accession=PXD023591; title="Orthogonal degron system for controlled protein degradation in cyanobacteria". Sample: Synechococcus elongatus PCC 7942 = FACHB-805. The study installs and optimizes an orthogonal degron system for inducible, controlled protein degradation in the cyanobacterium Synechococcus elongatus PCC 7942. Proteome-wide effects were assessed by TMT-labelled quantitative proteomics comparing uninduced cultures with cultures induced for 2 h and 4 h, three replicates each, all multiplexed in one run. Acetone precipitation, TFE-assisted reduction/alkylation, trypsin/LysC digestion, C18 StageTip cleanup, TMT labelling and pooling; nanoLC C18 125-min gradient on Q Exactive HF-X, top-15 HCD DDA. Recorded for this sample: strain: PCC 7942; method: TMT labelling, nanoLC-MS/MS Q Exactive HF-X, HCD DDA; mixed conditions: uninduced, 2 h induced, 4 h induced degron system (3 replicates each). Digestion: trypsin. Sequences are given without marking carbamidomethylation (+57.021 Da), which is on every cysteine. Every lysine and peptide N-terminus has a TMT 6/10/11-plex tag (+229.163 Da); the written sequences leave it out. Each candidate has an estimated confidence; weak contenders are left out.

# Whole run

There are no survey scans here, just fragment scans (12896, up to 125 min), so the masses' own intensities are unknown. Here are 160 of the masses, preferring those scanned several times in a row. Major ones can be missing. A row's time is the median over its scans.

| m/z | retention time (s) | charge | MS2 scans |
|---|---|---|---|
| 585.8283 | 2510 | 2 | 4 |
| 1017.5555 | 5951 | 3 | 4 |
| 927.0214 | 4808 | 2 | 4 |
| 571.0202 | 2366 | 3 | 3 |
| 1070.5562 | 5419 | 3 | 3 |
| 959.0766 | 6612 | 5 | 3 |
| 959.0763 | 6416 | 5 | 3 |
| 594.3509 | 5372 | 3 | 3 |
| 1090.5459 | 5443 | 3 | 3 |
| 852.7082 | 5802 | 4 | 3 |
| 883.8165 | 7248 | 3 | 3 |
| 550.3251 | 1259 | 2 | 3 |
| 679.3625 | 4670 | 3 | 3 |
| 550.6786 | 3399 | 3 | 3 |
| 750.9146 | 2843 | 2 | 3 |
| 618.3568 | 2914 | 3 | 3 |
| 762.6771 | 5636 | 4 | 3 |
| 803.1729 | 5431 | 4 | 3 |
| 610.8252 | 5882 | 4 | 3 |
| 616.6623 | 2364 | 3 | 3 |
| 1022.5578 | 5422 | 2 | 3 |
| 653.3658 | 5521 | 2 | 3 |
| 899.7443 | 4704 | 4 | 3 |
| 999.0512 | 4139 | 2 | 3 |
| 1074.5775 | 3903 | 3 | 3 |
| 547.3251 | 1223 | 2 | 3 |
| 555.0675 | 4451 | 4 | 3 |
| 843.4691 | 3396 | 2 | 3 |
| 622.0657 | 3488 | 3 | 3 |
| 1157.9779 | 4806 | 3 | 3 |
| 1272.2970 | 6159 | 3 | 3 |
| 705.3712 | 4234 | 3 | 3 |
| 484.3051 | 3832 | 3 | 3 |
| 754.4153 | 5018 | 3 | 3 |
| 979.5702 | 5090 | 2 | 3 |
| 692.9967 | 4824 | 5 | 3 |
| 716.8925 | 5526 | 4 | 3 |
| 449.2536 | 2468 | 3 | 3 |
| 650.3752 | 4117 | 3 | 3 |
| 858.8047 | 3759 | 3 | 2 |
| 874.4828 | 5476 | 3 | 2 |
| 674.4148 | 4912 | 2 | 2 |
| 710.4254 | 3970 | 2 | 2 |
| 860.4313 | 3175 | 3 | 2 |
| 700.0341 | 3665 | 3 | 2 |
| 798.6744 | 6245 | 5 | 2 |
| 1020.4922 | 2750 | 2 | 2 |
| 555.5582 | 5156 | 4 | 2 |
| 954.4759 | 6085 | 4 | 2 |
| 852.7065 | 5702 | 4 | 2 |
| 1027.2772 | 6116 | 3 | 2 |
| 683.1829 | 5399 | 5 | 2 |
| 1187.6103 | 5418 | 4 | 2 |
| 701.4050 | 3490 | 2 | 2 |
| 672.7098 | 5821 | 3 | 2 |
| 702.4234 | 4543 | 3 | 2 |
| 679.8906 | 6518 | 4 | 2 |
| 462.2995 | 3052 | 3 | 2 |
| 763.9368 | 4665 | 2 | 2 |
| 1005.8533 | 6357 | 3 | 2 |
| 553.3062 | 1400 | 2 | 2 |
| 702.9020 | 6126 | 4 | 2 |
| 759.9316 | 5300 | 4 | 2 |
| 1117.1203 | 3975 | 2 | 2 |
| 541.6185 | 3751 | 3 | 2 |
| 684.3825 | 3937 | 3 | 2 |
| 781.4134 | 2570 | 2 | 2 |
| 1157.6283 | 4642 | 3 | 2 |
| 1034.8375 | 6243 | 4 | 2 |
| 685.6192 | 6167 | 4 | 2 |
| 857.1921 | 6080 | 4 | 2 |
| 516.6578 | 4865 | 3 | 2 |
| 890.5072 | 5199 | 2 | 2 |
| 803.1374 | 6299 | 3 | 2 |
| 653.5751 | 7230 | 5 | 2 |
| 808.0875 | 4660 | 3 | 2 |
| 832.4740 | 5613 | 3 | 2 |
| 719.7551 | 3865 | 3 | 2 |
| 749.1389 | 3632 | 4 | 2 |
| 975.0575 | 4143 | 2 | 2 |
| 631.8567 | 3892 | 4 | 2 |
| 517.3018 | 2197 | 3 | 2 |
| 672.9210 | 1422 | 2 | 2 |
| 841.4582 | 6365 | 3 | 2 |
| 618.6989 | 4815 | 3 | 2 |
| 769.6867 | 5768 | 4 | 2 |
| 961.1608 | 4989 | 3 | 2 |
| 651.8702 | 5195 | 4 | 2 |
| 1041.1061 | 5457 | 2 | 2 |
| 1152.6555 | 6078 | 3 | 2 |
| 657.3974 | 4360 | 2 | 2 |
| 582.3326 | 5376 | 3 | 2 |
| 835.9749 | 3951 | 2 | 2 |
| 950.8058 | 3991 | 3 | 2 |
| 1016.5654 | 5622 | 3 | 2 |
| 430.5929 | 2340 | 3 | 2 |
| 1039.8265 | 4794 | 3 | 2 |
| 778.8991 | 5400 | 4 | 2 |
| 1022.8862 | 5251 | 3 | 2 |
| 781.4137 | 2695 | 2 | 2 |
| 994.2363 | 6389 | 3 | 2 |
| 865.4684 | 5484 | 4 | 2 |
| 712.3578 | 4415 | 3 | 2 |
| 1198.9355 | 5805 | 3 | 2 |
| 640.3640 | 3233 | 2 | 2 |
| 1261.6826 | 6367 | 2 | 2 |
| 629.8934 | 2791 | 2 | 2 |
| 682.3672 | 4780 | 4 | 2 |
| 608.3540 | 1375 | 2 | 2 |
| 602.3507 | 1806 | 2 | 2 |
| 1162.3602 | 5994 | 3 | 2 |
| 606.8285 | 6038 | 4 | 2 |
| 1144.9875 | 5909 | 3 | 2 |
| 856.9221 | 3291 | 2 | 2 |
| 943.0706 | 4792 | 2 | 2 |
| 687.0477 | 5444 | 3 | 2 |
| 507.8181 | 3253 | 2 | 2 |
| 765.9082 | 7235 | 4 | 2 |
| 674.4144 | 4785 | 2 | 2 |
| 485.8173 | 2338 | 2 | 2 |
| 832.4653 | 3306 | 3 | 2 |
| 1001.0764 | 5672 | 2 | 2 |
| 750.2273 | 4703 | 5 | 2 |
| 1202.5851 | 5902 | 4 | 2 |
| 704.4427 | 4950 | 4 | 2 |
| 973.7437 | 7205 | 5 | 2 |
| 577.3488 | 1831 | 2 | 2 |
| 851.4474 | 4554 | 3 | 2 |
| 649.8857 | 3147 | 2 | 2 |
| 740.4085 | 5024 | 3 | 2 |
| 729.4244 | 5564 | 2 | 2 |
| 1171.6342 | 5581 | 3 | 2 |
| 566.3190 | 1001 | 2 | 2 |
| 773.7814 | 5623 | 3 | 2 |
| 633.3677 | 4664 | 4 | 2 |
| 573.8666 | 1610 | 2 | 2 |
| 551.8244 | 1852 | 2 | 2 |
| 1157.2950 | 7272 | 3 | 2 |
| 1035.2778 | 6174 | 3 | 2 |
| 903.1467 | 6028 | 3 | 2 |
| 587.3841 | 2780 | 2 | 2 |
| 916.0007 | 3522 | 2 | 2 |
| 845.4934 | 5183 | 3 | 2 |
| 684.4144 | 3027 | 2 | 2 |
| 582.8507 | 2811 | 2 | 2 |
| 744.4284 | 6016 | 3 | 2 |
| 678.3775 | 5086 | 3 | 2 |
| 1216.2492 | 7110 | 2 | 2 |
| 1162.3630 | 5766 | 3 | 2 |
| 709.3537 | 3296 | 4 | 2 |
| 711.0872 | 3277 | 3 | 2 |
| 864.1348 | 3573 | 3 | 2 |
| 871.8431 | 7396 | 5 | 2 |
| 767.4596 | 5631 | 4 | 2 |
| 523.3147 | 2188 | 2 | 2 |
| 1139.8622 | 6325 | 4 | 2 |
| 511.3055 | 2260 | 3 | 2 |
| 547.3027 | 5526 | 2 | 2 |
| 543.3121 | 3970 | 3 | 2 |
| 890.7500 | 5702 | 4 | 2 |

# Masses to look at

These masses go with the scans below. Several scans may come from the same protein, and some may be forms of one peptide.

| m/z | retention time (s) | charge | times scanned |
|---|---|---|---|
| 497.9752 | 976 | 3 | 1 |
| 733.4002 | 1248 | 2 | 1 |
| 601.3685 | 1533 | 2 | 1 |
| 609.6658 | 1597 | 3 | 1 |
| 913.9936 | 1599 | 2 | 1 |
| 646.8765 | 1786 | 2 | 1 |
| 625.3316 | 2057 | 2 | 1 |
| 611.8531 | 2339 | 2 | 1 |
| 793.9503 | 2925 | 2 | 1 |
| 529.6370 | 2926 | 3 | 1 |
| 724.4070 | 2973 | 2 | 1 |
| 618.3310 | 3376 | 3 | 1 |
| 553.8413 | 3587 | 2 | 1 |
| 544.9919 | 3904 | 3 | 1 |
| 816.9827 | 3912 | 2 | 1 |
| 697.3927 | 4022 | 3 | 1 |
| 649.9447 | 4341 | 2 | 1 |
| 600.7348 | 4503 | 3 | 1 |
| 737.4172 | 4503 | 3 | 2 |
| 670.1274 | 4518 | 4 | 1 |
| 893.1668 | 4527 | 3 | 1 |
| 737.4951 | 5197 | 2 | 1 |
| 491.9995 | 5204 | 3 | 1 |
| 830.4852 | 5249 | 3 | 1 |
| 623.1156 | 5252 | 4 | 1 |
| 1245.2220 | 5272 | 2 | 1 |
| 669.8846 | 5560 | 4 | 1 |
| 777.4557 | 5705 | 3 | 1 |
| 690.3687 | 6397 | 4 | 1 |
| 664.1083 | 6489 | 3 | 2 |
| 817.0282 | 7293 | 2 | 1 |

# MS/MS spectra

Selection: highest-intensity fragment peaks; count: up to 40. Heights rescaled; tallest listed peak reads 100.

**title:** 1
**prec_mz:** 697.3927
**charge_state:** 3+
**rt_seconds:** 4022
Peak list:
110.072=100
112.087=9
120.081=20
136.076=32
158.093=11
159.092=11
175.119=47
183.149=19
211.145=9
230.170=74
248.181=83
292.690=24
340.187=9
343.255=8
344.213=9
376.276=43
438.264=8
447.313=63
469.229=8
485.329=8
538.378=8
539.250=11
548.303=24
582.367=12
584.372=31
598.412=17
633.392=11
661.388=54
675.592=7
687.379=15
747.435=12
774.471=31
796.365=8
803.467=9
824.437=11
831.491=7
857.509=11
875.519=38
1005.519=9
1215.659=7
Top hit: NFGLLTPIEEYHAK (almost certain, 99%)
Source protein: Rubrerythrin (Synpcc7942_1649, Q31MP0)
Annotated peaks:
m/z 110.07: imm. H
m/z 120.08: imm. F
m/z 136.08: imm. Y
m/z 183.15: internal PI-CO
m/z 211.15: internal PI
m/z 230.17: intact tag
m/z 292.69: y3^2
m/z 340.19: internal PIE
m/z 344.21: b1
m/z 376.28: y1
m/z 447.31: y2
m/z 469.23: internal PIEE
m/z 548.30: b3
m/z 584.37: y3
m/z 633.39: a4
m/z 661.39: b4
m/z 747.44: y4
m/z 774.47: b5
m/z 857.51: b6-H2O
m/z 875.52: b6
m/z 1005.52: y6
m/z 1215.66: y8

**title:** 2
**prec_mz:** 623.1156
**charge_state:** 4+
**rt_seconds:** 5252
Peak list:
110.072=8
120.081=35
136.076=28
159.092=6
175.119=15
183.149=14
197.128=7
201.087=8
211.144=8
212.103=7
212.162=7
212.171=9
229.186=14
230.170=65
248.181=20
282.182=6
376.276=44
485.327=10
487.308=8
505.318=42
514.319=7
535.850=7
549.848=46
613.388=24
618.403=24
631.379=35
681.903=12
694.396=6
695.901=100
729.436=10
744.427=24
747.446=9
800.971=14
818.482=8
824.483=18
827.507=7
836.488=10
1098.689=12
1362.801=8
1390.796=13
Top hit: RIPLFLEYEPLAAELEK (almost certain, 99%)
Source protein: Tic22-like (Synpcc7942_1862, Q31M27)
Annotated peaks:
m/z 120.08: imm. F
m/z 136.08: imm. Y
m/z 183.15: internal IP-CO
m/z 201.09: internal AE
m/z 211.14: internal IP
m/z 230.17: intact tag
m/z 282.18: internal PLA
m/z 376.28: y1
m/z 485.33: b6^2
m/z 487.31: y2-H2O
m/z 505.32: y2
m/z 549.85: b7^2
m/z 618.40: y3
m/z 631.38: b8^2
m/z 695.90: b9^2
m/z 729.44: y4-H2O
m/z 744.43: b10^2
m/z 747.45: y4
m/z 800.97: b11^2
m/z 818.48: y5
m/z 836.49: b12^2
m/z 1098.69: b7
m/z 1362.80: a9
m/z 1390.80: b9

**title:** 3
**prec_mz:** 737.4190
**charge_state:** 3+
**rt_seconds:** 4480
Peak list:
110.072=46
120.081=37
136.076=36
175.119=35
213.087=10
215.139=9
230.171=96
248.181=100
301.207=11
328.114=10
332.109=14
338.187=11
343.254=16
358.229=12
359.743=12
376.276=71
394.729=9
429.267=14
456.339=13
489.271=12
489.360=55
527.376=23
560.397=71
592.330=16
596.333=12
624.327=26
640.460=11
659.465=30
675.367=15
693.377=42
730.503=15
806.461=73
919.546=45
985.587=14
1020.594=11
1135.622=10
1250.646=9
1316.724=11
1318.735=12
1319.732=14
Top hit: AQYTLLTDDETAVALK (almost certain, 99%)
Source protein: HNH nuclease domain-containing protein (Synpcc7942_2307, Q31KT2)
Annotated peaks:
m/z 136.08: imm. Y
m/z 215.14: internal TL
m/z 230.17: intact tag
m/z 301.21: b1
m/z 332.11: internal TDD
m/z 376.28: y1
m/z 429.27: b2
m/z 489.36: y2
m/z 560.40: y3
m/z 592.33: b3
m/z 659.47: y4
m/z 675.37: b4-H2O
m/z 693.38: b4
m/z 730.50: y5
m/z 806.46: b5
m/z 919.55: b6
m/z 1020.59: b7
m/z 1135.62: b8
m/z 1250.65: b9

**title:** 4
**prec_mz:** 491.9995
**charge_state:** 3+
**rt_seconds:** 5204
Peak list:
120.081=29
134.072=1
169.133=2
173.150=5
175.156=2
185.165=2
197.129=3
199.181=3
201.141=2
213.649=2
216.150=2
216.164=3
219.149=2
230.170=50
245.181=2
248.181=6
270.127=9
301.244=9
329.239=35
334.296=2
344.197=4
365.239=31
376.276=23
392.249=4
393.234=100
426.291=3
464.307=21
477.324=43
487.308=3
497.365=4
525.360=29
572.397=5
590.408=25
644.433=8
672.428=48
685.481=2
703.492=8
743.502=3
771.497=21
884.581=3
Top hit: VPVFVILTK (almost certain, 99%)
Source protein: Tic22-like (Synpcc7942_1862, Q31M27)
Annotated peaks:
m/z 120.08: imm. F
m/z 169.13: internal PV-CO
m/z 197.13: internal PV
m/z 230.17: intact tag
m/z 301.24: a1
m/z 329.24: b1
m/z 344.20: internal PVF
m/z 376.28: y1
m/z 426.29: b2
m/z 477.32: y2
m/z 497.37: a3
m/z 525.36: b3
m/z 572.40: y3-H2O
m/z 590.41: y3
m/z 644.43: a4
m/z 672.43: b4
m/z 685.48: y4-H2O
m/z 703.49: y4
m/z 743.50: a5
m/z 771.50: b5
m/z 884.58: b6

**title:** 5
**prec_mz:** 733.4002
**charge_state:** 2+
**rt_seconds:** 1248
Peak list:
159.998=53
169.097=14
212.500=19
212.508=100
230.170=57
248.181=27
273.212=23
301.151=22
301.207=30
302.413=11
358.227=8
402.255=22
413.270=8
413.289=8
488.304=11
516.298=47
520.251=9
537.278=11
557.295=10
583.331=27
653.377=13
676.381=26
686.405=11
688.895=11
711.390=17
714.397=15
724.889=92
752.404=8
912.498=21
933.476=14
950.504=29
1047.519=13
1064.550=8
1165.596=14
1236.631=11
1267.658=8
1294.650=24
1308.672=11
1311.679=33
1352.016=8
Top hit: ATNPTPTPRPAN (almost certain, 99%)
Source protein: Tic22-like (Synpcc7942_1862, Q31M27)
Annotated peaks:
m/z 169.10: internal PA
m/z 230.17: intact tag
m/z 273.21: a1
m/z 301.15: y3
m/z 301.21: b1
m/z 402.26: b2
m/z 488.30: a3
m/z 516.30: b3
m/z 537.28: y5-NH3
m/z 583.33: b9^2
m/z 686.41: a5
m/z 714.40: b5
m/z 724.89: parent-NH3^2
m/z 752.40: y7
m/z 912.50: b7
m/z 933.48: y9-NH3
m/z 950.50: y9
m/z 1047.52: y10-NH3
m/z 1064.55: y10
m/z 1165.60: y11

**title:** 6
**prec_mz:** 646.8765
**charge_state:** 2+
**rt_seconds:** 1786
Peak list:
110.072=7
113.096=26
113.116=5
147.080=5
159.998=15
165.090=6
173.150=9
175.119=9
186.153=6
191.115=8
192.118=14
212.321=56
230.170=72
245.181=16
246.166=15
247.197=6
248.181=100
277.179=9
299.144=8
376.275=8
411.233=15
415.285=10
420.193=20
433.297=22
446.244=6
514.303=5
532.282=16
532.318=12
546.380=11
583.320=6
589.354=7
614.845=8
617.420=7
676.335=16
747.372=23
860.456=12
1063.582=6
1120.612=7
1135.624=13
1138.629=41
Top hit: SETEAIGK (almost certain, 99%)
Source protein: 4-hydroxy-3-methylbut-2-enyl diphosphate reductase (ispH, Q31S64)
Annotated peaks:
m/z 230.17: intact tag
m/z 376.28: y1
m/z 415.29: y2-H2O
m/z 433.30: y2
m/z 446.24: b2
m/z 546.38: y3
m/z 617.42: y4
m/z 676.34: b4
m/z 747.37: b5
m/z 860.46: b6

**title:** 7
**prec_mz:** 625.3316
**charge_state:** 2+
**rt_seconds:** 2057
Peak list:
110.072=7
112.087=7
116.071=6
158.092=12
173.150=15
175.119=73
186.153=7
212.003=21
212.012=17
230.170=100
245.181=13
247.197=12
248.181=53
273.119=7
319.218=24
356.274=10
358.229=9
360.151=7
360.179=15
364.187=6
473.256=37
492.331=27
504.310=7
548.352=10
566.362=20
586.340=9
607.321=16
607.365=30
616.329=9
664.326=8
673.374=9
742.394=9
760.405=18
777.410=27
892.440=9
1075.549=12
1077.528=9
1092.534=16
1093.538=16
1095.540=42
Top hit: QDLSSLSDR (almost certain, 99%)
Source protein: Uncharacterized protein (Synpcc7942_1446, Q31N93)
Annotated peaks:
m/z 112.09: imm. R-NH3
m/z 158.09: y1-NH3
m/z 175.12: y1
m/z 230.17: intact tag
m/z 273.12: y2-NH3
m/z 358.23: b1
m/z 360.15: y3-NH3
m/z 473.26: b2
m/z 586.34: b3
m/z 616.33: parent-H2O^2
m/z 664.33: y6
m/z 673.37: b4
m/z 742.39: b5-H2O
m/z 760.41: b5
m/z 777.41: y7
m/z 892.44: y8
m/z 1075.55: b8

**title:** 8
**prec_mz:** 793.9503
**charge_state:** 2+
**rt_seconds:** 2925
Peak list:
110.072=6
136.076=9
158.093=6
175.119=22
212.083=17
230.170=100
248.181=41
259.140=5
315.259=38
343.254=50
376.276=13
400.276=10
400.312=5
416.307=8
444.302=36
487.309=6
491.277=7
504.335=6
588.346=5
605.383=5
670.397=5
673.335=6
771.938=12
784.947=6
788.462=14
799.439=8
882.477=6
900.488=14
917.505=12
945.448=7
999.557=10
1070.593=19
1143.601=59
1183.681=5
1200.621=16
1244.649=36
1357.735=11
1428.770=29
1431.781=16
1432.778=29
Top hit: ITPEETVAIQTR (almost certain, 99%)
Source protein: Uncharacterized protein (Synpcc7942_1446, Q31N93)
Annotated peaks:
m/z 158.09: y1-NH3
m/z 175.12: y1
m/z 230.17: intact tag
m/z 259.14: y2-NH3
m/z 315.26: a1
m/z 343.25: b1
m/z 416.31: a2
m/z 444.30: b2
m/z 588.35: y5
m/z 670.40: b4
m/z 784.95: parent-H2O^2
m/z 788.46: y7
m/z 799.44: b5
m/z 882.48: b6-H2O
m/z 900.49: b6
m/z 917.51: y8
m/z 999.56: b7
m/z 1070.59: b8
m/z 1143.60: y10
m/z 1183.68: b9
m/z 1244.65: y11

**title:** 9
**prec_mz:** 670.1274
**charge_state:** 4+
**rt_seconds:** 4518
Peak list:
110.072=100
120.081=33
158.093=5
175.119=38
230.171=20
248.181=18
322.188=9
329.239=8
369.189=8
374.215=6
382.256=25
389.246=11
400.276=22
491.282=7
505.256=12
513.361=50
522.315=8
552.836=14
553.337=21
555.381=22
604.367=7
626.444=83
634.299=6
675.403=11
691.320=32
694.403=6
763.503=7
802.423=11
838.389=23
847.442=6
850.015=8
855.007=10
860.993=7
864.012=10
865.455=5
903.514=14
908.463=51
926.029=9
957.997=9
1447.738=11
Top hit: VALLHVPDRPGIAASLFGEMAQR (almost certain, 99%)
Source protein: aspartate kinase (Synpcc7942_1001, Q31PI8)
Annotated peaks:
m/z 110.07: imm. H
m/z 120.08: imm. F
m/z 158.09: y1-NH3
m/z 175.12: y1
m/z 230.17: intact tag
m/z 329.24: b1
m/z 369.19: internal PDR
m/z 374.22: y3
m/z 382.26: b5^2
m/z 400.28: b2
m/z 505.26: y4
m/z 513.36: b3
m/z 626.44: b4
m/z 634.30: y5
m/z 691.32: y6
m/z 763.50: b5
m/z 802.42: y15^2
m/z 838.39: y7
m/z 855.01: b15-H2O^2
m/z 864.01: b15^2
m/z 908.46: y17^2
m/z 958.00: y18^2
m/z 1447.74: y14
Apparently also in the isolation window: FNLAIDVIDRVPHLR (3+), giving b2 491.28, y4 522.32, b3 604.37, b4 675.40, b6 903.51

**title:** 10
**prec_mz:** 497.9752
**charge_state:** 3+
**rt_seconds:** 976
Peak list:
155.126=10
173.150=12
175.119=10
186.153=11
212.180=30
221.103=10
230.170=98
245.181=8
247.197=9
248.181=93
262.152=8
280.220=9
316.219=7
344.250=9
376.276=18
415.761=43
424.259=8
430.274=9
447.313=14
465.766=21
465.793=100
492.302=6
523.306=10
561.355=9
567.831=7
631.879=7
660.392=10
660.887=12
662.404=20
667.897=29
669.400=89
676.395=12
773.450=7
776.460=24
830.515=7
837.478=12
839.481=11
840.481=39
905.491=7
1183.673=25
Top hit: KQDTNAK (almost certain, 99%)
Source protein: Tic22-like (Synpcc7942_1862, Q31M27)
Annotated peaks:
m/z 230.17: intact tag
m/z 376.28: y1
m/z 415.76: b3^2
m/z 447.31: y2
m/z 492.30: parent-NH3^3
m/z 523.31: b5^2
m/z 561.36: y3
m/z 662.40: y4
m/z 830.52: b3
m/z 905.49: y6

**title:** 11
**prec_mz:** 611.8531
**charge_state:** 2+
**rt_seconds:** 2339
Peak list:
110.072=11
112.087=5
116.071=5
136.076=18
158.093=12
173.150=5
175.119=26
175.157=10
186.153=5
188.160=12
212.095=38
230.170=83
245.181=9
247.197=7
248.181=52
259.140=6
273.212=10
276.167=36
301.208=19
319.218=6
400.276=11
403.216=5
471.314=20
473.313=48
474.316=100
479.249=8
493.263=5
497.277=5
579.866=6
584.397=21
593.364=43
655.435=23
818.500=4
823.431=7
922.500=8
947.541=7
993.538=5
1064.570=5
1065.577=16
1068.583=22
Top hit: AVAIAYETR (almost certain, 99%)
Source protein: 4-hydroxy-3-methylbut-2-enyl diphosphate reductase (ispH, Q31S64)
Annotated peaks:
m/z 112.09: imm. R-NH3
m/z 136.08: imm. Y
m/z 158.09: y1-NH3
m/z 175.12: y1
m/z 230.17: intact tag
m/z 259.14: y2-NH3
m/z 273.21: a1
m/z 276.17: y2
m/z 301.21: b1
m/z 400.28: b2
m/z 403.22: y7-H2O^2
m/z 471.31: b3
m/z 584.40: b4
m/z 655.44: b5
m/z 818.50: b6
m/z 823.43: y7
m/z 922.50: y8
m/z 947.54: b7

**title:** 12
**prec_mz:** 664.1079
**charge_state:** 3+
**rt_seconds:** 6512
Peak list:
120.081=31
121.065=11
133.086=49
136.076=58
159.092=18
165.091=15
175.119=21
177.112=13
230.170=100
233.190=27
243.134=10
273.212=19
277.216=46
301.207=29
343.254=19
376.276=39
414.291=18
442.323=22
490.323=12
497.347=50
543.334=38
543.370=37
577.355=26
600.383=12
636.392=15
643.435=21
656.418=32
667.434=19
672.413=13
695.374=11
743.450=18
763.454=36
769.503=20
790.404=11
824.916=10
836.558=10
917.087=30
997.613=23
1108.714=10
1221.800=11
Top hit: ALELILDFLKK (highly likely, 90%)
Source protein: Tic22-like (Synpcc7942_1862, Q31M27)
Annotated peaks:
m/z 120.08: imm. F
m/z 230.17: intact tag
m/z 273.21: a1
m/z 301.21: b1
m/z 376.28: y1
m/z 414.29: b2
m/z 497.35: y4^2
m/z 543.33: b3
m/z 656.42: b4
m/z 769.50: b5
m/z 997.61: b7
m/z 1108.71: y5
m/z 1221.80: y6

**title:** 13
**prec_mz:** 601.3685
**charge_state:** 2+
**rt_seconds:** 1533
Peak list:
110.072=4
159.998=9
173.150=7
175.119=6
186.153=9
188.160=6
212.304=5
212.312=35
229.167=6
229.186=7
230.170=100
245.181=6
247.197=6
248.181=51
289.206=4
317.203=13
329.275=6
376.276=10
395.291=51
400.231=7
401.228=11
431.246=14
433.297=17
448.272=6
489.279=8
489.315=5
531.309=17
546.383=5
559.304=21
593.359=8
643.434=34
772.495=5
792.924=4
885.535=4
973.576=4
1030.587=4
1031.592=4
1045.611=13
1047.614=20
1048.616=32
Top hit: SNQPLGK (almost certain, 99%)
Source protein: Tic22-like (Synpcc7942_1862, Q31M27)
Annotated peaks:
m/z 230.17: intact tag
m/z 289.21: a1
m/z 317.20: b1
m/z 376.28: y1
m/z 431.25: b2
m/z 433.30: y2
m/z 531.31: a3
m/z 546.38: y3
m/z 559.30: b3
m/z 643.43: y4
m/z 885.54: y6

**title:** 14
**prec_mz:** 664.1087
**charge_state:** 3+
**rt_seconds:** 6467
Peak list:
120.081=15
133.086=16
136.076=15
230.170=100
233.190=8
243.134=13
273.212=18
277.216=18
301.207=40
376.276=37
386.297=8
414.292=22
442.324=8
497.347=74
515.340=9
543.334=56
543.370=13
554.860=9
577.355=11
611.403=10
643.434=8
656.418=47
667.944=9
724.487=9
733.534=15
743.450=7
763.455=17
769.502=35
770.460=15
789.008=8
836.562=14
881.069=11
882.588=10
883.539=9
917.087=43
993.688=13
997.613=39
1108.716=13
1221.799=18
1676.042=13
The same precursor as scan 12. The peaks in common include that scan's b3, b4, b5, b7, y1, y4^2, y5 and y6.
Top hit: ALELILDFLKK (highly likely, 90%)
Source protein: Tic22-like (Synpcc7942_1862, Q31M27)
Annotated peaks:
m/z 120.08: imm. F
m/z 230.17: intact tag
m/z 243.13: internal LE
m/z 273.21: a1
m/z 301.21: b1
m/z 376.28: y1
m/z 386.30: a2
m/z 414.29: b2
m/z 497.35: y4^2
m/z 515.34: a3
m/z 543.33: b3
m/z 554.86: y5^2
m/z 611.40: y6^2
m/z 656.42: b4
m/z 667.94: y7^2
m/z 724.49: y8^2
m/z 733.53: y2
m/z 769.50: b5
m/z 789.01: y9^2
m/z 882.59: b6
m/z 993.69: y4
m/z 997.61: b7
m/z 1108.72: y5
m/z 1221.80: y6

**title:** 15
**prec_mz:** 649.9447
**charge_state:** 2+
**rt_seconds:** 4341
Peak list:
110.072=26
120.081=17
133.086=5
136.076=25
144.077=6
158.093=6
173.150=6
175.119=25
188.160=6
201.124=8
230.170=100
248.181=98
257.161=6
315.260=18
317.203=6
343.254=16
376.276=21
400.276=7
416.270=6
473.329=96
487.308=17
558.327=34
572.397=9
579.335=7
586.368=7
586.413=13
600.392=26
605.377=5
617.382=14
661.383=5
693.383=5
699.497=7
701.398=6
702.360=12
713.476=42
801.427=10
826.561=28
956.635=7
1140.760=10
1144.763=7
Top hit: IGSLLLPK (almost certain, 99%)
Source protein: Tic22-like (Synpcc7942_1862, Q31M27)
Annotated peaks:
m/z 230.17: intact tag
m/z 315.26: a1
m/z 343.25: b1
m/z 376.28: y1
m/z 400.28: b2
m/z 473.33: y2
m/z 487.31: b3
m/z 572.40: a4
m/z 586.41: y3
m/z 600.39: b4
m/z 699.50: y4
m/z 713.48: b5
m/z 826.56: b6
m/z 956.64: y7

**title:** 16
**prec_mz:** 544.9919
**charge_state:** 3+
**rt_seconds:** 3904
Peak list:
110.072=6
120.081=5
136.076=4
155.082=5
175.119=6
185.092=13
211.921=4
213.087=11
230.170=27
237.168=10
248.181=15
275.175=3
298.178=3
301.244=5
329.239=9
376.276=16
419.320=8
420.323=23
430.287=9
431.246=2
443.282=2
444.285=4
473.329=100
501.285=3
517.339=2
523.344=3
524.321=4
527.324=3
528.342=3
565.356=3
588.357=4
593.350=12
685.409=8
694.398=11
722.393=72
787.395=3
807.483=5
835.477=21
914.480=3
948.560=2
Top hit: VTYEIIPDPK (almost certain, 99%)
Source protein: Tic22-like (Synpcc7942_1862, Q31M27)
Annotated peaks:
m/z 136.08: imm. Y
m/z 185.09: internal PD-CO
m/z 213.09: internal PD
m/z 230.17: intact tag
m/z 237.17: y2^2
m/z 301.24: a1
m/z 329.24: b1
m/z 376.28: y1
m/z 430.29: b2
m/z 473.33: y2
m/z 565.36: a3
m/z 588.36: y3
m/z 593.35: b3
m/z 685.41: y4
m/z 694.40: a4
m/z 722.39: b4
m/z 807.48: a5
m/z 835.48: b5
m/z 948.56: b6

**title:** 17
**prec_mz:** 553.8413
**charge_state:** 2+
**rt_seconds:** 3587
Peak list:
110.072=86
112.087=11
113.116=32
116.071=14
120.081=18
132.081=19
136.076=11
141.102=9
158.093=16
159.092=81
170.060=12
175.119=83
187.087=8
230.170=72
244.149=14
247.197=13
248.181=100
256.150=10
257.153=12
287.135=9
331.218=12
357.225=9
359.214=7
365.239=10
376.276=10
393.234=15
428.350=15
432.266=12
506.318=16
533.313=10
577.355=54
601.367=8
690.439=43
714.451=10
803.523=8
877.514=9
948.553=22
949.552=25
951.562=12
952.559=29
Top hit: YLALIER (almost certain, 99%)
Source protein: HNH nuclease domain-containing protein (Synpcc7942_2307, Q31KT2)
Annotated peaks:
m/z 112.09: imm. R-NH3
m/z 136.08: imm. Y
m/z 158.09: y1-NH3
m/z 175.12: y1
m/z 230.17: intact tag
m/z 257.15: y4-NH3^2
m/z 287.14: y2-NH3
m/z 365.24: a1
m/z 393.23: b1
m/z 506.32: b2
m/z 577.36: b3
m/z 601.37: y5
m/z 690.44: b4
m/z 714.45: y6
m/z 803.52: b5

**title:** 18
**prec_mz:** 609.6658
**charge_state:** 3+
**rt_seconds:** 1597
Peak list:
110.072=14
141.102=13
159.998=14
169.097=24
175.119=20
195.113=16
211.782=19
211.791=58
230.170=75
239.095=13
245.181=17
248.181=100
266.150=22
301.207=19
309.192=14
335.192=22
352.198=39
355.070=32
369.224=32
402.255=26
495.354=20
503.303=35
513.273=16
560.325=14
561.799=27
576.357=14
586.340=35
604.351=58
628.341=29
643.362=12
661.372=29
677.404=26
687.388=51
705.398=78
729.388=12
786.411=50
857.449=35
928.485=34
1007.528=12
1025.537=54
Top hit: ATTTTPPAAGTGTTPPR (almost certain, 99%)
Source protein: Tic22-like (Synpcc7942_1862, Q31M27)
Annotated peaks:
m/z 141.10: internal PA-CO
m/z 169.10: internal PA
m/z 175.12: y1
m/z 195.11: internal PP
m/z 230.17: intact tag
m/z 266.15: internal PPA
m/z 301.21: b1
m/z 352.20: y3-NH3
m/z 369.22: y3
m/z 402.26: b2
m/z 503.30: b3
m/z 513.27: y11^2
m/z 561.80: y12^2
m/z 576.36: a4
m/z 586.34: b4-H2O
m/z 604.35: b4
m/z 628.34: y6
m/z 677.40: a5
m/z 687.39: b5-H2O
m/z 705.40: b5
m/z 729.39: y7
m/z 786.41: y8
m/z 857.45: y9
m/z 928.49: y10
m/z 1007.53: y11-H2O
m/z 1025.54: y11

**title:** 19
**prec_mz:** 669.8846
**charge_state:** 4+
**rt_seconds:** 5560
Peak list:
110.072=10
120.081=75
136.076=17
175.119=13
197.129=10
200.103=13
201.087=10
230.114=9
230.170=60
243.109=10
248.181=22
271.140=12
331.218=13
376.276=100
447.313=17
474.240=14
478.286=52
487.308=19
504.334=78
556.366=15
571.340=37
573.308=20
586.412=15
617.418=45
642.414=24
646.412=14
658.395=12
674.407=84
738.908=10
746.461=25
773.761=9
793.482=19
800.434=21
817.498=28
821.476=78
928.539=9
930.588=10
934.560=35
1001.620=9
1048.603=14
Top hit: TFPVFINQTQAQAALAELQK (almost certain, 99%)
Source protein: Tic22-like (Synpcc7942_1862, Q31M27)
Annotated peaks:
m/z 120.08: imm. F
m/z 197.13: internal PV
m/z 200.10: internal QA
m/z 201.09: internal AE
m/z 230.11: internal QT
m/z 230.17: intact tag
m/z 243.11: internal NQ
m/z 271.14: internal AQA
m/z 331.22: b1
m/z 376.28: y1
m/z 478.29: b2
m/z 487.31: y2-NH3
m/z 504.33: y2
m/z 617.42: y3
m/z 646.41: a4
m/z 674.41: b4
m/z 746.46: y4
m/z 793.48: a5
m/z 817.50: y5
m/z 821.48: b5
m/z 930.59: y6
m/z 934.56: b6
m/z 1001.62: y7
m/z 1048.60: b7

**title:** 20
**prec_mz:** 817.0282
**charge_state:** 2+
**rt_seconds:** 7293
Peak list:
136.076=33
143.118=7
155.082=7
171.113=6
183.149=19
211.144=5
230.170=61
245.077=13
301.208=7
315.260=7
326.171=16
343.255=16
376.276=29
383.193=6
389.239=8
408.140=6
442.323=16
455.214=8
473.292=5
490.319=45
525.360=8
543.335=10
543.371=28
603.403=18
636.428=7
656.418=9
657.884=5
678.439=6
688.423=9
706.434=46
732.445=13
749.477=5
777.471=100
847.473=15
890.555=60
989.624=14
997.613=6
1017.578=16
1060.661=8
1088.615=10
Against scan 12, the neutral mass is about 357.26 Da lighter. Shared peaks include scan 12's b1, b3, b4, b7 and y1.
Top hit: ALELILDFLK (highly likely, 90%)
Source protein: Tic22-like (Synpcc7942_1862, Q31M27)
Annotated peaks:
m/z 230.17: intact tag
m/z 301.21: b1
m/z 376.28: y1
m/z 543.34: b3
m/z 636.43: y3
m/z 656.42: b4
m/z 997.61: b7
Apparently also in the isolation window: IVTYALVAGGTGPIDEYLLAGLDEINK (4+), giving b2 442.32, y2 490.32, b3 543.37, y3 603.40, b4 706.43, y4 732.45, b5 777.47, y5 847.47, b6 890.56, b7 989.62, y7 1017.58, b8 1060.66, y8 1088.62

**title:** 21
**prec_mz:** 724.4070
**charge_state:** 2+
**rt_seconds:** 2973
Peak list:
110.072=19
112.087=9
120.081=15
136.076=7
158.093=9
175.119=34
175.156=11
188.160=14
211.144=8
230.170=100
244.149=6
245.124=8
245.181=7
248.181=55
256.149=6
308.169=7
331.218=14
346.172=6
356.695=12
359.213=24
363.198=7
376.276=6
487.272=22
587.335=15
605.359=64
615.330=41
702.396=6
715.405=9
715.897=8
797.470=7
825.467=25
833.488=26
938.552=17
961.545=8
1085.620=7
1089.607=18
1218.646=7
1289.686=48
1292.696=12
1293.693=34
Top hit: EQQPLLFTSR (almost certain, 99%)
Source protein: Tic22-like (Synpcc7942_1862, Q31M27)
Annotated peaks:
m/z 112.09: imm. R-NH3
m/z 120.08: imm. F
m/z 158.09: y1-NH3
m/z 175.12: y1
m/z 211.14: internal PL
m/z 230.17: intact tag
m/z 245.12: y2-NH3
m/z 331.22: a1
m/z 346.17: y3-NH3
m/z 359.21: b1
m/z 363.20: y3
m/z 487.27: b2
m/z 587.34: a3
m/z 615.33: b3
m/z 715.41: parent-H2O^2
m/z 715.90: parent-NH3^2
m/z 797.47: a5
m/z 825.47: b5
m/z 833.49: y7
m/z 938.55: b6
m/z 961.55: y8
m/z 1085.62: b7
m/z 1089.61: y9

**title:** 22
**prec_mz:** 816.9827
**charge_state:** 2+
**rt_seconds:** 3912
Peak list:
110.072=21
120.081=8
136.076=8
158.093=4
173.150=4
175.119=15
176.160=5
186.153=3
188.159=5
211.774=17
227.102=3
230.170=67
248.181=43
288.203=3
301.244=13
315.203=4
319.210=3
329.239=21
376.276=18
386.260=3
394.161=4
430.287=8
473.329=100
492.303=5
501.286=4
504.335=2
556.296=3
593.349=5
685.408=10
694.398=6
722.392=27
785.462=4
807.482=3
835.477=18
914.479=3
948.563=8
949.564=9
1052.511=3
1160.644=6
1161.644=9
The same neutral mass as scan 16, at another charge and at about the same time. Shared peaks include that scan's b2, b3, b4, b5, b6, y1, y2 and y4.
Top hit: VTYEIIPDPK (almost certain, 99%)
Source protein: Tic22-like (Synpcc7942_1862, Q31M27)
Annotated peaks:
m/z 136.08: imm. Y
m/z 230.17: intact tag
m/z 301.24: a1
m/z 329.24: b1
m/z 376.28: y1
m/z 394.16: internal TYE
m/z 430.29: b2
m/z 473.33: y2
m/z 593.35: b3
m/z 685.41: y4
m/z 694.40: a4
m/z 722.39: b4
m/z 807.48: a5
m/z 835.48: b5
m/z 948.56: b6
m/z 949.56: b6 M+1
m/z 1160.64: b8

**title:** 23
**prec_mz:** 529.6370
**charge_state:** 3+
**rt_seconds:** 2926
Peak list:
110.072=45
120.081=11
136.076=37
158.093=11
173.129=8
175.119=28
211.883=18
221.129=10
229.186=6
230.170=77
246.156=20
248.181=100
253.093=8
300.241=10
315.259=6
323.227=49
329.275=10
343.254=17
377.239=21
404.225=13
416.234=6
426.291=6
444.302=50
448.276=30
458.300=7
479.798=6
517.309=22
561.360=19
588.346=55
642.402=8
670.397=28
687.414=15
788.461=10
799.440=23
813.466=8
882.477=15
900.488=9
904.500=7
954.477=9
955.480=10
Same neutral mass as scan 8, at another charge and at about the same time. The peaks in common include that scan's b1, b2, b4, b5, b6, y1, y5 and y7.
Top hit: ITPEETVAIQTR (almost certain, 99%)
Source protein: Uncharacterized protein (Synpcc7942_1446, Q31N93)
Annotated peaks:
m/z 158.09: y1-NH3
m/z 175.12: y1
m/z 230.17: intact tag
m/z 315.26: a1
m/z 343.25: b1
m/z 404.23: y3
m/z 426.29: b2-H2O
m/z 444.30: b2
m/z 517.31: y4
m/z 588.35: y5
m/z 642.40: a4
m/z 670.40: b4
m/z 687.41: y6
m/z 788.46: y7
m/z 799.44: b5
m/z 882.48: b6-H2O
m/z 900.49: b6

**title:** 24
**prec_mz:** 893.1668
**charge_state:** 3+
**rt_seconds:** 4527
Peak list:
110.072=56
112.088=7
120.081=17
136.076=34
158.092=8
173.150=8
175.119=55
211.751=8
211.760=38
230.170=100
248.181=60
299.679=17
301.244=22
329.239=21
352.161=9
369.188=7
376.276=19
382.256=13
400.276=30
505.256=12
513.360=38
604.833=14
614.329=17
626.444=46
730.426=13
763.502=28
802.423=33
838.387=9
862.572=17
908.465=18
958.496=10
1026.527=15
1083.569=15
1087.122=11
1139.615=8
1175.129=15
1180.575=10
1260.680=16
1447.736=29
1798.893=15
The same neutral mass as scan 9, in a different charge state and at about the same time. Recurring here: scan 9's b5, b5^2, y1, y4, y7, y14, y15^2 and y17^2.
Top hit: VALLHVPDRPGIAASLFGEMAQR (almost certain, 99%)
Source protein: aspartate kinase (Synpcc7942_1001, Q31PI8)
Annotated peaks:
m/z 110.07: imm. H
m/z 112.09: imm. R-NH3
m/z 120.08: imm. F
m/z 158.09: y1-NH3
m/z 175.12: y1
m/z 230.17: intact tag
m/z 301.24: a1
m/z 329.24: b1
m/z 369.19: internal PDR
m/z 382.26: b5^2
m/z 400.28: b2
m/z 505.26: y4
m/z 513.36: b3
m/z 626.44: b4
m/z 763.50: b5
m/z 802.42: y15^2
m/z 838.39: y7
m/z 862.57: b6
m/z 908.47: y17^2
m/z 1026.53: y19^2
m/z 1087.12: b19^2
m/z 1139.62: y21^2
m/z 1175.13: y22^2
m/z 1180.58: y11
m/z 1447.74: y14
m/z 1798.89: y17-NH3

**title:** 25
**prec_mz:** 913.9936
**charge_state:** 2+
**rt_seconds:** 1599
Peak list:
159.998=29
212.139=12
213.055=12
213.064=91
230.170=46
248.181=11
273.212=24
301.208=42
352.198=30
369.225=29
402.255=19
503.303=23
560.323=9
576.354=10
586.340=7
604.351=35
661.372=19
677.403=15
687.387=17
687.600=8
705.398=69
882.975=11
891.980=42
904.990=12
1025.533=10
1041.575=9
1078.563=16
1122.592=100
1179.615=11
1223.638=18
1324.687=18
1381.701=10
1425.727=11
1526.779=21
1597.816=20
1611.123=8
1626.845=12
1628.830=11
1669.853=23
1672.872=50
The same neutral mass as scan 18, in a different charge state and at about the same time. Shared peaks include scan 18's b1, b2, b3, b4, b5, y3 and y11.
Top hit: ATTTTPPAAGTGTTPPR (almost certain, 99%)
Source protein: Tic22-like (Synpcc7942_1862, Q31M27)
Annotated peaks:
m/z 230.17: intact tag
m/z 273.21: a1
m/z 301.21: b1
m/z 352.20: y3-NH3
m/z 369.23: y3
m/z 402.26: b2
m/z 503.30: b3
m/z 576.35: a4
m/z 586.34: b4-H2O
m/z 604.35: b4
m/z 677.40: a5
m/z 687.39: b5-H2O
m/z 705.40: b5
m/z 904.99: parent-H2O^2
m/z 1025.53: y11
m/z 1041.58: b9
m/z 1122.59: y12
m/z 1223.64: y13
m/z 1324.69: y14
m/z 1425.73: y15
m/z 1526.78: y16

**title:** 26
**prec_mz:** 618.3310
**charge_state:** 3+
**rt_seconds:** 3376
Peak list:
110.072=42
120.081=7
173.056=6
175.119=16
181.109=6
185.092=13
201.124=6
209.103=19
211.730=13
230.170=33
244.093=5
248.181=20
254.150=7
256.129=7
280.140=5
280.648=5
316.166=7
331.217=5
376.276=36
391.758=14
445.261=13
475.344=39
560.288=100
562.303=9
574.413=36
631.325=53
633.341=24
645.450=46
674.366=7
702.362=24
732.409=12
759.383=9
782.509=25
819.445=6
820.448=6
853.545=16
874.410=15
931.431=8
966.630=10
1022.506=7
Top hit: SGSTAVVSDTLFFHR (highly likely, 90%)
Source protein: HNH nuclease domain-containing protein (Synpcc7942_2307, Q31KT2)
Annotated peaks:
m/z 110.07: imm. H
m/z 120.08: imm. F
m/z 175.12: y1
m/z 230.17: intact tag
m/z 562.30: b4
m/z 633.34: b5
m/z 732.41: b6
m/z 820.45: y6
m/z 1022.51: y8
Apparently also in the isolation window: TNDAAGDGTTTATVLAHAVVK (4+), giving y1 376.28, b2 445.26, y2 475.34, b3 560.29, y3 574.41, b4 631.33, y4 645.45, b5 702.36, b6 759.38, y5 782.51, y6 853.55, b7 874.41, b8 931.43, y7 966.63

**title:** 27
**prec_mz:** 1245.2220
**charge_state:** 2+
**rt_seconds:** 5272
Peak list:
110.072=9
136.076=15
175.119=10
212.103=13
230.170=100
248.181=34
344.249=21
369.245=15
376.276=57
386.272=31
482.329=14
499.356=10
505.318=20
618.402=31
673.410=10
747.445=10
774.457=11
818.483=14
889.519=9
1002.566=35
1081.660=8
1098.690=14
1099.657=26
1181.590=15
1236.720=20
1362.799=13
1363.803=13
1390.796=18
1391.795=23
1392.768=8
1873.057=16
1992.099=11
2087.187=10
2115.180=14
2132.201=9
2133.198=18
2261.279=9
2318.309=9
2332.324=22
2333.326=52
Same neutral mass as scan 2, at another charge and at about the same time. The peaks in common include that scan's b7, b9, y1, y2, y3, y4 and y5.
Top hit: RIPLFLEYEPLAAELEK (almost certain, 99%)
Source protein: Tic22-like (Synpcc7942_1862, Q31M27)
Annotated peaks:
m/z 136.08: imm. Y
m/z 230.17: intact tag
m/z 376.28: y1
m/z 386.27: b1
m/z 482.33: b2-NH3
m/z 499.36: b2
m/z 505.32: y2
m/z 618.40: y3
m/z 747.45: y4
m/z 818.48: y5
m/z 889.52: y6
m/z 1081.66: b7-NH3
m/z 1098.69: b7
m/z 1099.66: y8
m/z 1236.72: parent-NH3^2
m/z 1362.80: a9
m/z 1363.80: a9 M+1
m/z 1390.80: b9
m/z 1391.80: b9 M+1

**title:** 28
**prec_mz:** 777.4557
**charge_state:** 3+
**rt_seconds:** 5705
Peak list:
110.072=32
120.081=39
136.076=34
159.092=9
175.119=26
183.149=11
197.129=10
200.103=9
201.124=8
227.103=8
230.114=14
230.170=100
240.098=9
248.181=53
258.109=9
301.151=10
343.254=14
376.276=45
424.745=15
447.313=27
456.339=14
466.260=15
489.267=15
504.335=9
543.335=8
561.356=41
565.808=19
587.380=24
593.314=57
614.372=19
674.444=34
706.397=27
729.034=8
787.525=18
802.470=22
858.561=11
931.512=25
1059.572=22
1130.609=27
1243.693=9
Top hit: LLMSQEQAITQAILNAK (almost certain, 99%)
Source protein: HNH nuclease domain-containing protein (Synpcc7942_2307, Q31KT2)
Annotated peaks:
m/z 230.17: intact tag
m/z 301.15: internal TQA
m/z 343.25: b1
m/z 376.28: y1
m/z 447.31: y2
m/z 456.34: b2
m/z 561.36: y3
m/z 587.38: b3
m/z 674.44: y4
m/z 787.53: y5
m/z 802.47: b5
m/z 858.56: y6
m/z 931.51: b6
m/z 1059.57: b7
m/z 1130.61: b8
m/z 1243.69: b9

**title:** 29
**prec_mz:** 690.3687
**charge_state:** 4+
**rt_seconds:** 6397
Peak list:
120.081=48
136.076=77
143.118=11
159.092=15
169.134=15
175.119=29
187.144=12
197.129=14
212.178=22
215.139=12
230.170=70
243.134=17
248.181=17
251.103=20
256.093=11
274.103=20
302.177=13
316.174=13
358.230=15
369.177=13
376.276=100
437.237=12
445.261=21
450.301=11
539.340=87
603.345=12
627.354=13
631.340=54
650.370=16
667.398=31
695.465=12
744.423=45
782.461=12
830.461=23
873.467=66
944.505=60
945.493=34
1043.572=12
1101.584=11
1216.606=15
Top hit: QSWLEAVGDTIIDGVDYQYK (almost certain, 99%)
Source protein: HNH nuclease domain-containing protein (Synpcc7942_2307, Q31KT2)
Annotated peaks:
m/z 136.08: imm. Y
m/z 159.09: imm. W
m/z 187.14: internal TI-CO
m/z 197.13: internal TI-H2O
m/z 215.14: internal TI
m/z 230.17: intact tag
m/z 243.13: internal LE
m/z 256.09: internal GDT-H2O
m/z 274.10: internal GDT
m/z 358.23: b1
m/z 376.28: y1
m/z 445.26: b2
m/z 539.34: y2
m/z 603.35: a3
m/z 631.34: b3
m/z 650.37: y3-NH3
m/z 667.40: y3
m/z 744.42: b4
m/z 830.46: y4
m/z 873.47: b5
m/z 944.51: b6
m/z 945.49: y5
m/z 1043.57: b7
m/z 1101.58: y7
m/z 1216.61: y8

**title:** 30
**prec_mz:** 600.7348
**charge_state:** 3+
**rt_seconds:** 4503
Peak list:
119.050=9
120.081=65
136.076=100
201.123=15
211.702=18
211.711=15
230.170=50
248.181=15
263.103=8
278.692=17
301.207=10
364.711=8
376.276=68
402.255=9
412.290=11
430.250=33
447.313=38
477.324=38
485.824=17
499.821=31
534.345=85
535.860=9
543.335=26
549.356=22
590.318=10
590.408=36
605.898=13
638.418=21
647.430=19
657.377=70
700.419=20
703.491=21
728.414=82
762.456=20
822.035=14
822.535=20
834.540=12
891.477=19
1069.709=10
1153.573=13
Compared with scan 4, the neutral mass is about 326.21 Da heavier. Shared peaks include scan 4's y1, y2, y3 and y4.
Top hit: IGRVPVFVILTK (almost certain, 99%)
Source protein: Tic22-like (Synpcc7942_1862, Q31M27)
Annotated peaks:
m/z 120.08: imm. F
m/z 230.17: intact tag
m/z 278.69: b3^2
m/z 376.28: y1
m/z 477.32: y2
m/z 499.82: b7^2
m/z 549.36: b8^2
m/z 590.41: y3
m/z 605.90: b9^2
m/z 638.42: b4-NH3
m/z 703.49: y4
m/z 834.54: b6-NH3
Apparently also in the isolation window: AEINAYFDISAK (3+), giving b2 430.25, y2 447.31, y3 534.35, b3 543.34, y4 647.43, b4 657.38, b5 728.41, y5 762.46, b6 891.48, b8 1153.57

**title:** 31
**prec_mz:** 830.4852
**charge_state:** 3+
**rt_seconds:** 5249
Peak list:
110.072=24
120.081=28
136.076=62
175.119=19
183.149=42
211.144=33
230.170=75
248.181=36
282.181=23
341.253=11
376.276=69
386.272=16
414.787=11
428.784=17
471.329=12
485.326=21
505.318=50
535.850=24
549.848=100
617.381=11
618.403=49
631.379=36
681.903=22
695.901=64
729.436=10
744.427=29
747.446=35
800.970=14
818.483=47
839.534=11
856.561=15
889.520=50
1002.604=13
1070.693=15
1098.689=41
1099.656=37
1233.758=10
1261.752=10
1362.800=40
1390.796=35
Same neutral mass as scan 2, at another charge and at about the same time. Recurring here: scan 2's b9^2, b10^2, b11^2, y1, y2, y3, y4 and y5.
Top hit: RIPLFLEYEPLAAELEK (almost certain, 99%)
Source protein: Tic22-like (Synpcc7942_1862, Q31M27)
Annotated peaks:
m/z 120.08: imm. F
m/z 136.08: imm. Y
m/z 183.15: internal IP-CO
m/z 211.14: internal IP
m/z 230.17: intact tag
m/z 282.18: internal PLA
m/z 376.28: y1
m/z 386.27: b1
m/z 428.78: b5^2
m/z 485.33: b6^2
m/z 505.32: y2
m/z 549.85: b7^2
m/z 618.40: y3
m/z 631.38: b8^2
m/z 695.90: b9^2
m/z 729.44: y4-H2O
m/z 744.43: b10^2
m/z 747.45: y4
m/z 800.97: b11^2
m/z 818.48: y5
m/z 839.53: b5-NH3
m/z 856.56: b5
m/z 889.52: y6
m/z 1002.60: y7
m/z 1070.69: a7
m/z 1098.69: b7
m/z 1099.66: y8
m/z 1233.76: a8
m/z 1261.75: b8
m/z 1362.80: a9
m/z 1390.80: b9

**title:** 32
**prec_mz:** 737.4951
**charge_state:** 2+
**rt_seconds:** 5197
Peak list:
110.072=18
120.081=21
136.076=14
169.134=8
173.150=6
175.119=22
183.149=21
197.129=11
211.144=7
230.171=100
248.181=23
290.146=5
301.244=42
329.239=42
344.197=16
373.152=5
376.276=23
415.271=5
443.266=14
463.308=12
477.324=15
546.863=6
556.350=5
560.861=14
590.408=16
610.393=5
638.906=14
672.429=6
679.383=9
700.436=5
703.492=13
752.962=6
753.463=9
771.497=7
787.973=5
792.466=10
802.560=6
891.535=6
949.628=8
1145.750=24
Same neutral mass as scan 4, at another charge and at about the same time. Recurring here: that scan's b1, b4, b5, y1, y2, y3 and y4.
Top hit: VPVFVILTK (almost certain, 99%)
Source protein: Tic22-like (Synpcc7942_1862, Q31M27)
Annotated peaks:
m/z 120.08: imm. F
m/z 230.17: intact tag
m/z 301.24: a1
m/z 329.24: b1
m/z 344.20: internal PVF
m/z 376.28: y1
m/z 443.27: internal PVFV
m/z 477.32: y2
m/z 556.35: internal PVFVI
m/z 590.41: y3
m/z 672.43: b4
m/z 703.49: y4
m/z 771.50: b5
m/z 802.56: y5
m/z 949.63: y6
m/z 1145.75: y8

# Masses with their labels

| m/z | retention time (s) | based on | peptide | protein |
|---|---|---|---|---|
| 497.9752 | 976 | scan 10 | KQDTNAK | Tic22-like (Q31M27) |
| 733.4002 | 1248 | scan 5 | ATNPTPTPRPAN | Tic22-like (Q31M27) |
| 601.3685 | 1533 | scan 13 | SNQPLGK | Tic22-like (Q31M27) |
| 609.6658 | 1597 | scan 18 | ATTTTPPAAGTGTTPPR | Tic22-like (Q31M27) |
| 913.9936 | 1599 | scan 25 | ATTTTPPAAGTGTTPPR | Tic22-like (Q31M27) |
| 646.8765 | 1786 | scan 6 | SETEAIGK | ispH |
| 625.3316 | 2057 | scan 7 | QDLSSLSDR | Uncharacterized protein (Q31N93) |
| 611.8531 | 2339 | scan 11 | AVAIAYETR | ispH |
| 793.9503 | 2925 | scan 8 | ITPEETVAIQTR | Uncharacterized protein (Q31N93) |
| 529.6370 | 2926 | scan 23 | ITPEETVAIQTR | Uncharacterized protein (Q31N93) |
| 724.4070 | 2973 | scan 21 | EQQPLLFTSR | Tic22-like (Q31M27) |
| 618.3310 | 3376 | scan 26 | SGSTAVVSDTLFFHR | HNH nuclease domain-containing protein (Q31KT2) |
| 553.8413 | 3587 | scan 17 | YLALIER | HNH nuclease domain-containing protein (Q31KT2) |
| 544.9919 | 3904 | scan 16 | VTYEIIPDPK | Tic22-like (Q31M27) |
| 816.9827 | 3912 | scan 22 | VTYEIIPDPK | Tic22-like (Q31M27) |
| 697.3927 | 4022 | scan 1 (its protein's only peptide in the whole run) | NFGLLTPIEEYHAK | Rubrerythrin (Q31MP0) (rests on one peptide) |
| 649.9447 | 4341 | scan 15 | IGSLLLPK | Tic22-like (Q31M27) |
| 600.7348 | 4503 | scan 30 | IGRVPVFVILTK | Tic22-like (Q31M27) |
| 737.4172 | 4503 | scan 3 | AQYTLLTDDETAVALK | HNH nuclease domain-containing protein (Q31KT2) |
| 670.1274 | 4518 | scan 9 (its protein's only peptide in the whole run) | VALLHVPDRPGIAASLFGEMAQR | aspartate kinase (Q31PI8) (rests on one peptide) |
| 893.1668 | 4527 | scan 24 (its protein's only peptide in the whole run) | VALLHVPDRPGIAASLFGEMAQR | aspartate kinase (Q31PI8) (rests on one peptide) |
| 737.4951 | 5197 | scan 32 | VPVFVILTK | Tic22-like (Q31M27) |
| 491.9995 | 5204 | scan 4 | VPVFVILTK | Tic22-like (Q31M27) |
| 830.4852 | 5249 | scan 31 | RIPLFLEYEPLAAELEK | Tic22-like (Q31M27) |
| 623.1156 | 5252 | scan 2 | RIPLFLEYEPLAAELEK | Tic22-like (Q31M27) |
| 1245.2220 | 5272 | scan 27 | RIPLFLEYEPLAAELEK | Tic22-like (Q31M27) |
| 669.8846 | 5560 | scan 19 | TFPVFINQTQAQAALAELQK | Tic22-like (Q31M27) |
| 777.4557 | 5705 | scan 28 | LLMSQEQAITQAILNAK | HNH nuclease domain-containing protein (Q31KT2) |
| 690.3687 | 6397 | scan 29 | QSWLEAVGDTIIDGVDYQYK | HNH nuclease domain-containing protein (Q31KT2) |
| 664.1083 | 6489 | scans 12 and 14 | ALELILDFLKK | Tic22-like (Q31M27) |
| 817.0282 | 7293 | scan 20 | ALELILDFLK | Tic22-like (Q31M27) |

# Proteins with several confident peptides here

- Scans 2, 4, 5, 10, 12, 13, 14, 15, 16, 18, 19, 20, 21, 22, 25, 27, 30, 31 and 32: 13 peptides of Tic22-like (Synpcc7942_1862, Q31M27). These scans cover residues 41-62, 72-98, 102-120, 126-135, 194-210, 213-219 and 279-307 of its 307 residues.
- Scans 3, 17, 26, 28 and 29: 5 peptides of HNH nuclease domain-containing protein (Synpcc7942_2307, Q31KT2). These scans cover residues 2-17, 107-121, 192-228 and 321-327 of its 336 residues.
- Scans 6 and 11: 2 peptides of 4-hydroxy-3-methylbut-2-enyl diphosphate reductase (ispH, Q31S64). These scans cover residues 72-80 and 255-262 of its 398 residues.
- Scans 7, 8 and 23: 2 peptides of Uncharacterized protein (Synpcc7942_1446, Q31N93). These scans cover residues 52-60 and 77-88 of its 139 residues.